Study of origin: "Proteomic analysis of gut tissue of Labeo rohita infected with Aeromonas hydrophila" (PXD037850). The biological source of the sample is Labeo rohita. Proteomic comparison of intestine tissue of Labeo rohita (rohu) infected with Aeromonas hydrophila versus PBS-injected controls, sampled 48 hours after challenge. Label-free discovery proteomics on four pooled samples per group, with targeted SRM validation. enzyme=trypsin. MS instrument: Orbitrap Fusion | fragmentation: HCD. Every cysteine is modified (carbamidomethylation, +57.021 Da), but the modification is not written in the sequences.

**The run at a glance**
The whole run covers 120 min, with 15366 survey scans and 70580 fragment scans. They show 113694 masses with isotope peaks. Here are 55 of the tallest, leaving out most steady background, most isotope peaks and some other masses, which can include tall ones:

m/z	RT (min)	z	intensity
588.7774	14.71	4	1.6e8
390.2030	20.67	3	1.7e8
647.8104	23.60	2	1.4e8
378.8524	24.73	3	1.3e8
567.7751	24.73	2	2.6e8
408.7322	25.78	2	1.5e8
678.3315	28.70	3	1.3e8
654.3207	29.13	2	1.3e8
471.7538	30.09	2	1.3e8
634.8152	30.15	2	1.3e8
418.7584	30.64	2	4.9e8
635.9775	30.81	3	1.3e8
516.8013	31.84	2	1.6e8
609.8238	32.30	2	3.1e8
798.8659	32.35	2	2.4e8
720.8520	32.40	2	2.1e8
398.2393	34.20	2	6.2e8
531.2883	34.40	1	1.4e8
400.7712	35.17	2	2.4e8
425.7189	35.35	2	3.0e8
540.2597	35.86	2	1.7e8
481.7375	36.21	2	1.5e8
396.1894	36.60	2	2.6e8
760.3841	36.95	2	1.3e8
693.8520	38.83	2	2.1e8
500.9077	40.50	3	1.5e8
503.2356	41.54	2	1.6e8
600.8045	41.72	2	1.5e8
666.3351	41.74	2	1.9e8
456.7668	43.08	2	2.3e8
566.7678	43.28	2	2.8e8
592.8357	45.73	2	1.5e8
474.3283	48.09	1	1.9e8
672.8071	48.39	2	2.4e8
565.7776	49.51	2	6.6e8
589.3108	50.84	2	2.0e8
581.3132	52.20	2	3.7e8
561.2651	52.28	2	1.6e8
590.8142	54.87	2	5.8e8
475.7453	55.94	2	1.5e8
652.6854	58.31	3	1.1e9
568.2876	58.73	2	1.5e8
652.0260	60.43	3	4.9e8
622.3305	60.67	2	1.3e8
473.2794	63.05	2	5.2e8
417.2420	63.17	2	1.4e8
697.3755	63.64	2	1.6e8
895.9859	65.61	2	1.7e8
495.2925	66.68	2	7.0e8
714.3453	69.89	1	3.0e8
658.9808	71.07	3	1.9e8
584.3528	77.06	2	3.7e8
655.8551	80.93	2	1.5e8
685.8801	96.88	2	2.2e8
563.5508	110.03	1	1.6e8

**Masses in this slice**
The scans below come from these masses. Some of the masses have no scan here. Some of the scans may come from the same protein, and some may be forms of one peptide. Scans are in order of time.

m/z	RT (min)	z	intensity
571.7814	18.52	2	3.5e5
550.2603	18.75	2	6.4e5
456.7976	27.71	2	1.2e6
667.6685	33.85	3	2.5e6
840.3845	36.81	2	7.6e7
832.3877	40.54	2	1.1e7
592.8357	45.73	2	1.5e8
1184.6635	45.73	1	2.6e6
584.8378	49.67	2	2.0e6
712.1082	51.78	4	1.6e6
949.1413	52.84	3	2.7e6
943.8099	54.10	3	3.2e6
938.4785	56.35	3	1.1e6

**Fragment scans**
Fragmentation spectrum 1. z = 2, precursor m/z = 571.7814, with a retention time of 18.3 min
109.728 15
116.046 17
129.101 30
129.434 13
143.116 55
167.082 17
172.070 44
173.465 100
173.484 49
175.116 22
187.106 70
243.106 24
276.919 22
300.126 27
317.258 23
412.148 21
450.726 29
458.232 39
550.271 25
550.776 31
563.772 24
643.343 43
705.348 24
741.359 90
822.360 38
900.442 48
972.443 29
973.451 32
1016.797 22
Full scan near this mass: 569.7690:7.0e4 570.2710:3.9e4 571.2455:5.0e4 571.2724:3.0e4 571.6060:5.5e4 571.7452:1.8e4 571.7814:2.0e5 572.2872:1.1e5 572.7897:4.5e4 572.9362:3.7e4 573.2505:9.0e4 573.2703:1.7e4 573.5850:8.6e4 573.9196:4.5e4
Marked peaks: {"175.116": "y1 +R", "458.232": "y4 +PGE", "643.343": "y6 +GK", "900.442": "y9 +GEA", "450.726": "y9^2", "172.070": "b2 +[Carbamyl]-GA", "243.106": "b3 +A", "300.126": "b4 +G", "822.360": "b10-NH3"}
Interpretation: [Carbamyl]-GAAGEAGKPGER
Confidence: moderate
From: Collagen alpha-1(I) chain (H4Q32_010349, A0ABQ8MUG8), if the peptide is right

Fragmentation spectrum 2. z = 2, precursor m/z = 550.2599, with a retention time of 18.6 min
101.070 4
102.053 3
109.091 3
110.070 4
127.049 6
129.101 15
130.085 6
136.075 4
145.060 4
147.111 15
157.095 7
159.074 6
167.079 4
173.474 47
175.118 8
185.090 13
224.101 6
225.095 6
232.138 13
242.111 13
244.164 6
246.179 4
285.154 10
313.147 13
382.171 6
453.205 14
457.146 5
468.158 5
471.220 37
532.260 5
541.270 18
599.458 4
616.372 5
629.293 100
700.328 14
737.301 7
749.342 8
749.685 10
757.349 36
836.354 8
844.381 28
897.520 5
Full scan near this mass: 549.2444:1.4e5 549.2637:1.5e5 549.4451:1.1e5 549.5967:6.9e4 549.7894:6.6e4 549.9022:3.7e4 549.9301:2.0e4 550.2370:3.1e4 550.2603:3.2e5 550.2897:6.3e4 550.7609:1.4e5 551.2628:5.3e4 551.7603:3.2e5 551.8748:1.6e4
Marked peaks: {"175.118": "y1 +R", "232.138": "y2 +G", "629.293": "y6", "700.328": "y7 +A", "757.349": "y8 +G", "844.381": "y9 +S", "159.074": "b2 +TG", "382.171": "b5-H2O", "453.205": "b6-H2O", "127.049": "int SG-H2O", "145.060": "int SG", "157.095": "int PS-CO", "167.079": "int PS-H2O", "185.090": "int PS", "224.101": "int GPS-H2O", "242.111": "int GPS", "313.147": "int PSGA", "101.070": "Q immonium"}
Interpretation: TGPSGAPGQDGR
Confidence: very high
From: Collagen alpha-1(I) chain (H4Q32_010349, A0ABQ8MUG8)

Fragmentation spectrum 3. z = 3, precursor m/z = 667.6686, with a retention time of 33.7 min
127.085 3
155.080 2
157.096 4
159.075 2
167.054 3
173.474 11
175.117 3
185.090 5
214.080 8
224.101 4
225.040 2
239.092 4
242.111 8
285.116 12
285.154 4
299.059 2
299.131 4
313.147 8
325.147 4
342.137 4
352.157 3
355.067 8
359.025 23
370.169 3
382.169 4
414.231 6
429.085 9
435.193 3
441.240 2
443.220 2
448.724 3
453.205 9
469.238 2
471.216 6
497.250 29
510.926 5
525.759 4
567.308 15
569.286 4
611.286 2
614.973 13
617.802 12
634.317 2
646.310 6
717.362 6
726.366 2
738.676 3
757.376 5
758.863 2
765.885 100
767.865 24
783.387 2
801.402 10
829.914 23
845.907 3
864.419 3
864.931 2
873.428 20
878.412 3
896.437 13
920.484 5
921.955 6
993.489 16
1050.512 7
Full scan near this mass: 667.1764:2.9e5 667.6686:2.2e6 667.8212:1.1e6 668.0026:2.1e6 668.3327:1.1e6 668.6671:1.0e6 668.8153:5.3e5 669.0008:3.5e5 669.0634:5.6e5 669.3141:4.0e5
Marked peaks: {"175.117": "y1 +R", "920.484": "y10", "567.308": "y12^2 +GR", "717.362": "y15^2 +GQD", "765.885": "y16^2 +P", "801.402": "y17^2 +A", "829.914": "y18^2 +G", "873.428": "y19^2 +S", "921.955": "y20^2 +P", "614.973": "y20^3", "159.075": "b2 +TG", "471.216": "b6", "878.412": "b20^2", "757.376": "y16-NH3^2", "864.419": "y19-H2O^2", "325.147": "b4-H2O", "382.169": "b5-H2O", "453.205": "b6-H2O", "443.220": "a6", "127.085": "int GP-CO", "155.080": "int GP", "157.096": "int VG", "185.090": "int PS", "224.101": "int GPS-H2O", "242.111": "int GPS", "299.131": "int GPSG", "313.147": "int PSGA", "611.286": "int PGQDGR"}
Interpretation: TGPSGAPGQDGRP[Oxidation]GPPGPVGAR
Confidence: very low
Also possible: TGPSGAPGQDGRPGPP[Oxidation]GPVGAR (very low)
The peaks do not settle the modification site.
From: Collagen alpha-1(I) chain (H4Q32_010349, A0ABQ8MUG8), if the peptide is right

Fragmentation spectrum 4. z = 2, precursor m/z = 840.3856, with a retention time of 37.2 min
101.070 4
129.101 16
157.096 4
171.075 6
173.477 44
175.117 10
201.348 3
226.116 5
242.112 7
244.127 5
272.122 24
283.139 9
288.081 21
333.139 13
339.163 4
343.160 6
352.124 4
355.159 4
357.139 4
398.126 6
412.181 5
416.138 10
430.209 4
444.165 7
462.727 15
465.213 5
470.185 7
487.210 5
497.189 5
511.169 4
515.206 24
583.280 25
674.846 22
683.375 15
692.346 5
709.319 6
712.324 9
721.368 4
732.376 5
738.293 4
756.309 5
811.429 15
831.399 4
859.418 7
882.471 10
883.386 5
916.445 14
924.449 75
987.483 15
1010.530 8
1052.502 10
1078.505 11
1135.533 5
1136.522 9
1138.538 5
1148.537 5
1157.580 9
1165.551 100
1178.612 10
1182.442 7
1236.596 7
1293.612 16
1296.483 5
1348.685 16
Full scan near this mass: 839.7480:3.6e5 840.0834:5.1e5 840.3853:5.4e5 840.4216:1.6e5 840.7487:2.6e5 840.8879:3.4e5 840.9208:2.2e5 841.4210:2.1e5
Marked peaks: {"175.117": "y1 +R", "924.449": "y10", "462.727": "y10^2", "1052.502": "y12 +GA", "1165.551": "y13 +P[Oxidation]", "583.280": "y13^2", "1236.596": "y14 +A", "1293.612": "y15 +G", "288.081": "b3 +DGD", "444.165": "b5 +VG", "515.206": "b6 +A", "756.309": "b9 +P[Oxidation]GA", "1148.537": "y13-NH3", "497.189": "b6-H2O", "738.293": "b9-H2O", "487.210": "a6", "129.101": "int VG-CO", "157.096": "int VG", "171.075": "int P[Oxidation]G", "226.116": "int GPA", "242.112": "int GAP[Oxidation]", "272.122": "int GDV", "283.139": "int GPAG", "339.163": "int AP[Oxidation]GP", "343.160": "int DVGA", "355.159": "int P[Oxidation]GAP[Oxidation]", "412.181": "int P[Oxidation]GAP[Oxidation]G"}
Interpretation: DGDVGAP[Oxidation]GAP[Oxidation]GPAGPAGER
Confidence: very low
From: Collagen alpha-1(I) chain (H4Q32_010349, A0ABQ8MUG8), if the peptide is right

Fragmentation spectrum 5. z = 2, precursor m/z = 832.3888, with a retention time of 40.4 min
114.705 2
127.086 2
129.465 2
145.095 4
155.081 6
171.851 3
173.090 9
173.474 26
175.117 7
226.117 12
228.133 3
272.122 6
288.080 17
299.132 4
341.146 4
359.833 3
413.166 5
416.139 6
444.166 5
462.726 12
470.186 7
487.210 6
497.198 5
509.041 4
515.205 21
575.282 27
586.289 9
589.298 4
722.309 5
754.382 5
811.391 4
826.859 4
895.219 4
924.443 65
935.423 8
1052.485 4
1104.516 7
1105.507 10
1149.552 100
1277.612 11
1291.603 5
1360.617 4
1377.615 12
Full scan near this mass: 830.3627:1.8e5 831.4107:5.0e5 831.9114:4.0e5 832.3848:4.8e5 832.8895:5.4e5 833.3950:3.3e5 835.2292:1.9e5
Marked peaks: {"175.117": "y1 +R", "586.289": "y6", "754.382": "y8 +PA", "811.391": "y9 +G", "924.443": "y10 +P[Oxidation]", "462.726": "y10^2", "1149.552": "y13 +PGA", "575.282": "y13^2", "1277.612": "y15 +GA", "288.080": "b3 +DGD", "444.166": "b5 +VG", "515.205": "b6 +A", "497.198": "b6-H2O", "722.309": "b9-H2O", "487.210": "a6", "127.086": "int PG-CO", "155.081": "int PG", "226.117": "int GAP", "228.133": "int VGA", "272.122": "int GDV", "299.132": "int GAP[Oxidation]G"}
Interpretation: DGDVGAPGAP[Oxidation]GPAGPAGER
Confidence: moderate
From: Collagen alpha-1(I) chain (H4Q32_010349, A0ABQ8MUG8), if the peptide is right

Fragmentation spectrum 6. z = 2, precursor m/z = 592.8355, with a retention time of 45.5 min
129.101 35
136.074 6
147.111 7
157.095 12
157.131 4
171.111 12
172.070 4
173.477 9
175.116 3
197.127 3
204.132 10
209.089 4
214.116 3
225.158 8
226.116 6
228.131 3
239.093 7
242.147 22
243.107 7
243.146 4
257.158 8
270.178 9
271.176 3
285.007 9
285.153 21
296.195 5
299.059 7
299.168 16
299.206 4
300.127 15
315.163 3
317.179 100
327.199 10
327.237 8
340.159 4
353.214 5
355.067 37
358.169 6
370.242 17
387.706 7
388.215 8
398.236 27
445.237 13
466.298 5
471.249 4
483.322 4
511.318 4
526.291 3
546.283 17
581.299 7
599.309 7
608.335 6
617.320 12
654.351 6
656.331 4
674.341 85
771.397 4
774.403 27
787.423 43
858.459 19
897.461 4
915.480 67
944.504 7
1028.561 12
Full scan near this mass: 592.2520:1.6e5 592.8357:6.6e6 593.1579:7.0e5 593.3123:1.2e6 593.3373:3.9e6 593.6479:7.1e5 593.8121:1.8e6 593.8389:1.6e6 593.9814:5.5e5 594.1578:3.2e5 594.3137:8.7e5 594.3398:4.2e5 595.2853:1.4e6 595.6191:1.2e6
Marked peaks: {"147.111": "y1 +K", "204.132": "y2 +G", "317.179": "y3 +P[Oxidation]", "388.215": "y4 +A", "445.237": "y5 +G", "546.283": "y6 +T", "617.320": "y7 +A", "674.341": "y8 +G", "787.423": "y9 +I", "858.459": "y10 +A", "915.480": "y11 +G", "1028.561": "y12 +I", "157.095": "b2 +GV", "270.178": "b3 +I", "327.199": "b4 +G", "398.236": "b5 +A", "511.318": "b6 +I", "299.168": "y3-H2O", "599.309": "y7-H2O", "656.331": "y8-H2O", "897.461": "y11-H2O", "129.101": "a2", "299.206": "a4", "370.242": "a5", "483.322": "a6", "171.111": "int IG", "242.147": "int IGA"}
Interpretation: GVIGAIGATGAP[Oxidation]GK
Confidence: high
From: Collagen alpha-1(I) chain (H4Q32_010349, A0ABQ8MUG8)

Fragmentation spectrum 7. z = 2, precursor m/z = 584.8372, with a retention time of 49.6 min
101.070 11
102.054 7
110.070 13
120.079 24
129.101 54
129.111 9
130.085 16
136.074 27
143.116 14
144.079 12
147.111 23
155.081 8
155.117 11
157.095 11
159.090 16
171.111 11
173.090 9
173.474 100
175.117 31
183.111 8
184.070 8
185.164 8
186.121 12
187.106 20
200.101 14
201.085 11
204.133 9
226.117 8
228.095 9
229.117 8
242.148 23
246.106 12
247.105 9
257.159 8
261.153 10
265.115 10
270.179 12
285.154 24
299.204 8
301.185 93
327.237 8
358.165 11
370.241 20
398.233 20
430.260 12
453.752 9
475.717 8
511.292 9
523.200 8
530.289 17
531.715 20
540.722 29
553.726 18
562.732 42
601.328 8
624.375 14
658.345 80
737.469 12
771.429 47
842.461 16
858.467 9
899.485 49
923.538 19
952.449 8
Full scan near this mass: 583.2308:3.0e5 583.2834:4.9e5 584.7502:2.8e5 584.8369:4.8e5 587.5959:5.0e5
Compared with scan 6, the neutral mass is about 16.00 Da lighter. Shared peaks include scan 6's b2, b3, b5, y1 and y2. Shifted by that mass: that scan's y3 to 301.185, y6 to 530.289, y7 to 601.328, y8 to 658.345, y9 to 771.429.
Marked peaks: {"147.111": "y1 +K", "204.133": "y2 +G", "301.185": "y3 +P", "530.289": "y6 +TGA", "601.328": "y7 +A", "658.345": "y8 +G", "771.429": "y9 +I", "842.461": "y10 +A", "899.485": "y11 +G", "157.095": "b2 +GV", "270.179": "b3 +I", "398.233": "b5 +GA", "130.085": "y1-NH3", "186.121": "y2-H2O", "187.106": "y2-NH3", "129.101": "a2", "370.241": "a5", "226.117": "int GAP", "242.148": "int IGA"}
Interpretation: GVIGAIGATGAPGK
Confidence: very high
From: Collagen alpha-1(I) chain (H4Q32_010349, A0ABQ8MUG8)

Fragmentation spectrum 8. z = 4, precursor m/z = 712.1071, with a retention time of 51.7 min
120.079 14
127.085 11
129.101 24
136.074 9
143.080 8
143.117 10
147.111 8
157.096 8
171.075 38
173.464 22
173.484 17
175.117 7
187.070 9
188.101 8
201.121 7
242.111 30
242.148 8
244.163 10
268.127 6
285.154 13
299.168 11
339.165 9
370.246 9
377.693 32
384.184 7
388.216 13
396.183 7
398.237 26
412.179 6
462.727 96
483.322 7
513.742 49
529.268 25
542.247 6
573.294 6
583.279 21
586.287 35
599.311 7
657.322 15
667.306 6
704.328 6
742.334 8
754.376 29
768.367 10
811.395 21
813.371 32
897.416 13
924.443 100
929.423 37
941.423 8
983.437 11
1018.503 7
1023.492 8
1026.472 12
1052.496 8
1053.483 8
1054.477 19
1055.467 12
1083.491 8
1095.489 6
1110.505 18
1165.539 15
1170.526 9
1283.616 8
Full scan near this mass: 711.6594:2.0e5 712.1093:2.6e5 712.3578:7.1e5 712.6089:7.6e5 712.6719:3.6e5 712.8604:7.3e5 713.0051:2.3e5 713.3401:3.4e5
Marked peaks: {"175.117": "y1 +R", "529.268": "y5", "586.287": "y6 +G", "657.322": "y7 +A", "754.376": "y8 +P", "377.693": "y8^2", "811.395": "y9 +G", "924.443": "y10 +P[Oxidation]", "462.727": "y10^2", "1052.496": "y12 +GA", "1165.539": "y13 +P[Oxidation]", "583.279": "y13^2", "1053.483": "y24^2", "157.096": "b2 +GV", "398.237": "b5 +IGA", "1095.489": "y25-NH3^2", "768.367": "b18-NH3^2", "129.101": "a2", "143.080": "int P[Oxidation]G-CO", "171.075": "int P[Oxidation]G", "187.070": "int GE", "242.111": "int GAP[Oxidation]", "242.148": "int IGA", "268.127": "int P[Oxidation]GP", "299.168": "int P[Oxidation]GK", "339.165": "int AP[Oxidation]GP", "396.183": "int P[Oxidation]GPAG", "412.179": "int P[Oxidation]GAP[Oxidation]G"}
Interpretation: GVIGAIGATGAP[Oxidation]GKDGDVGAP[Oxidation]GAP[Oxidation]GPAGPAGER
Confidence: very low
From: Collagen alpha-1(I) chain (H4Q32_010349, A0ABQ8MUG8), if the peptide is right

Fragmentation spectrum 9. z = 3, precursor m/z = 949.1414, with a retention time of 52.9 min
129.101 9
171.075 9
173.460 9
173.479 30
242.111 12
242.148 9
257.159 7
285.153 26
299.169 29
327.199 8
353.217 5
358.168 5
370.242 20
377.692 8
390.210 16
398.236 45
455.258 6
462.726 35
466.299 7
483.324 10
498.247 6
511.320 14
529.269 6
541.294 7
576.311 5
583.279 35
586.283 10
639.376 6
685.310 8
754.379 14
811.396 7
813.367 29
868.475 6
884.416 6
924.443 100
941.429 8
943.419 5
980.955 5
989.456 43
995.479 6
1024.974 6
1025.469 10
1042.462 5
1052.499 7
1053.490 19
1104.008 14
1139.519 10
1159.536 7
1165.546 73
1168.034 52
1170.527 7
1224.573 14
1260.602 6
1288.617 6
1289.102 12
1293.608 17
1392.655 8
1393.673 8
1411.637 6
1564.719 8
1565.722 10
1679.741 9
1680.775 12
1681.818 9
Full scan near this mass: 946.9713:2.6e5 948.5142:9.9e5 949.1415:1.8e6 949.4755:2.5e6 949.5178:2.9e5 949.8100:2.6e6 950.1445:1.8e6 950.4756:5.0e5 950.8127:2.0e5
Against scan 6, the neutral mass is about 1660.75 Da heavier. Recurring here: scan 6's b4, b5 and b6.
Marked peaks: {"529.269": "y5", "586.283": "y6 +G", "754.379": "y8 +PA", "377.692": "y8^2", "811.396": "y9 +G", "924.443": "y10 +P[Oxidation]", "462.726": "y10^2", "995.479": "y11 +A", "498.247": "y11^2", "1052.499": "y12 +G", "1165.546": "y13 +P[Oxidation]", "583.279": "y13^2", "1293.608": "y15 +GA", "1392.655": "y16 +V", "1564.719": "y18 +GD", "1679.741": "y19 +D", "989.456": "y22^2 +P[Oxidation]GK", "1024.974": "y23^2 +A", "1053.490": "y24^2 +G", "1104.008": "y25^2 +T", "1139.519": "y26^2 +A", "1168.034": "y27^2 +G", "1224.573": "y28^2 +I", "1288.617": "y30^2 +GA", "327.199": "b4", "398.236": "b5 +A", "511.320": "b6 +I", "639.376": "b8 +GA", "868.475": "b11 +TGA", "980.955": "y22-NH3^2", "1159.536": "y27-NH3^2", "129.101": "a2", "370.242": "a5", "483.324": "a6", "171.075": "int P[Oxidation]G", "242.111": "int GAP[Oxidation]", "242.148": "int IGA", "299.169": "int P[Oxidation]GK", "358.168": "int GKDG", "1025.469": "y23^2 13C", "1565.722": "y18 13C"}
Interpretation: GVIGAIGATGAP[Oxidation]GKDGDVGAP[Oxidation]GAP[Oxidation]GPAGPAGER
Confidence: moderate
From: Collagen alpha-1(I) chain (H4Q32_010349, A0ABQ8MUG8), if the peptide is right

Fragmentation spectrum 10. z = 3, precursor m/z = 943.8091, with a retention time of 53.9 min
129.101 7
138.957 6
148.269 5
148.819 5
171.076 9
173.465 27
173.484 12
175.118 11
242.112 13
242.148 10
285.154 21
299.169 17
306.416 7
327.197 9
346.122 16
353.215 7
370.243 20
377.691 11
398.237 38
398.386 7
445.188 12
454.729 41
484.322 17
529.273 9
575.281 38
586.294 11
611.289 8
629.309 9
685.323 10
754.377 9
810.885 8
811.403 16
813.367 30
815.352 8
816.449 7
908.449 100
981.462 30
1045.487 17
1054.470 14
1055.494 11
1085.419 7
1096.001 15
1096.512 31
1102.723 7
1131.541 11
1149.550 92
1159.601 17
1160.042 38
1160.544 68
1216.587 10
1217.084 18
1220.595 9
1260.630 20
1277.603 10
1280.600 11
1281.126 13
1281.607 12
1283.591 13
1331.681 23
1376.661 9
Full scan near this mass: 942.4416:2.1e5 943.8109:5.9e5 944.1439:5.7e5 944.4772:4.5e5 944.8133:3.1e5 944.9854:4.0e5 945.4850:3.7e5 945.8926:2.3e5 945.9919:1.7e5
Marked peaks: {"175.118": "y1 +R", "529.273": "y5", "586.294": "y6 +G", "754.377": "y8 +PA", "377.691": "y8^2", "811.403": "y9 +G", "908.449": "y10 +P", "454.729": "y10^2", "1149.550": "y13 +P[Oxidation]GA", "575.281": "y13^2", "1220.595": "y14 +A", "1277.603": "y15 +G", "1376.661": "y16 +V", "981.462": "y22^2", "1045.487": "y24^2 +GA", "1096.001": "y25^2 +T", "1131.541": "y26^2 +A", "1160.042": "y27^2 +G", "1216.587": "y28^2 +I", "1280.600": "y30^2 +GA", "327.197": "b4", "398.237": "b5 +A", "129.101": "a2", "370.243": "a5", "171.076": "int P[Oxidation]G", "242.112": "int GAP[Oxidation]", "242.148": "int IGA", "299.169": "int P[Oxidation]GK", "1096.512": "y25^2 13C", "1160.544": "y27^2 13C", "1217.084": "y28^2 13C"}
Interpretation: GVIGAIGATGAP[Oxidation]GKDGDVGAP[Oxidation]GAPGPAGPAGER
Confidence: moderate
From: Collagen alpha-1(I) chain (H4Q32_010349, A0ABQ8MUG8), if the peptide is right

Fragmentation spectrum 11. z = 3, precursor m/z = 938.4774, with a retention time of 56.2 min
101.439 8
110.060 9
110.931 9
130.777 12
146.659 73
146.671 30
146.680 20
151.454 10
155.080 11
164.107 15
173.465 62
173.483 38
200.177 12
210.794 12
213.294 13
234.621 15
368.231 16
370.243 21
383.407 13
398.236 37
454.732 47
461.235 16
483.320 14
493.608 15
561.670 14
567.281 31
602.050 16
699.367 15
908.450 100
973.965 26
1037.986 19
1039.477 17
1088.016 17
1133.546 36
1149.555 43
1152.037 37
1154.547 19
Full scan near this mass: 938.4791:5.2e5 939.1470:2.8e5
Marked peaks: {"908.450": "y10", "454.732": "y10^2", "1133.546": "y13 +PGA", "567.281": "y13^2", "1088.016": "y25^2", "1152.037": "y27^2 +GA", "398.236": "b5", "370.243": "a5"}
Interpretation: GVIGAIGATGAP[Oxidation]GKDGDVGAPGAPGPAGPAGER
Confidence: very low
Also possible: GVIGAIGATGAPGKDGDVGAP[Oxidation]GAPGPAGPAGER (very low)
The peaks do not settle the modification site.
From: Collagen alpha-1(I) chain (H4Q32_010349, A0ABQ8MUG8), if the peptide is right

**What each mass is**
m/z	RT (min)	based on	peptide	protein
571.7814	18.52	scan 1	[Carbamyl]-GAAGEAGKPGER (uncertain)	Collagen alpha-1(I) chain (A0ABQ8MUG8), if the peptide is right
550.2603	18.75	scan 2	TGPSGAPGQDGR	Collagen alpha-1(I) chain (A0ABQ8MUG8)
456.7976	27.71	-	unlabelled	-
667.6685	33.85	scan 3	TGPSGAPGQDGRP[Oxidation]GPPGPVGAR (only a guess)	Collagen alpha-1(I) chain (A0ABQ8MUG8), if the peptide is right
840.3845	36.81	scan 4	DGDVGAP[Oxidation]GAP[Oxidation]GPAGPAGER (only a guess)	Collagen alpha-1(I) chain (A0ABQ8MUG8), if the peptide is right
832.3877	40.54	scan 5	DGDVGAPGAP[Oxidation]GPAGPAGER (uncertain)	Collagen alpha-1(I) chain (A0ABQ8MUG8), if the peptide is right
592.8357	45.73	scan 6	GVIGAIGATGAP[Oxidation]GK	Collagen alpha-1(I) chain (A0ABQ8MUG8)
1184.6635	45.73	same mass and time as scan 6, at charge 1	GVIGAIGATGAP[Oxidation]GK	Collagen alpha-1(I) chain (A0ABQ8MUG8)
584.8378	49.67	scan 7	GVIGAIGATGAPGK	Collagen alpha-1(I) chain (A0ABQ8MUG8)
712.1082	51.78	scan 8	GVIGAIGATGAP[Oxidation]GKDGDVGAP[Oxidation]GAP[Oxidation]GPAGPAGER (only a guess)	Collagen alpha-1(I) chain (A0ABQ8MUG8), if the peptide is right
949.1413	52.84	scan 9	GVIGAIGATGAP[Oxidation]GKDGDVGAP[Oxidation]GAP[Oxidation]GPAGPAGER (uncertain)	Collagen alpha-1(I) chain (A0ABQ8MUG8), if the peptide is right
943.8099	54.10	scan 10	GVIGAIGATGAP[Oxidation]GKDGDVGAP[Oxidation]GAPGPAGPAGER (uncertain)	Collagen alpha-1(I) chain (A0ABQ8MUG8), if the peptide is right
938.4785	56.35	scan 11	GVIGAIGATGAP[Oxidation]GKDGDVGAPGAPGPAGPAGER (only a guess)	Collagen alpha-1(I) chain (A0ABQ8MUG8), if the peptide is right

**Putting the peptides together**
- Scans 2, 6 and 7: 2 peptides of Collagen alpha-1(I) chain (H4Q32_010349, A0ABQ8MUG8). These scans cover residues 538-549 and 584-597 of its 1462 residues. Scans 1, 3, 4, 5, 8, 9, 10 and 11 may belong here too.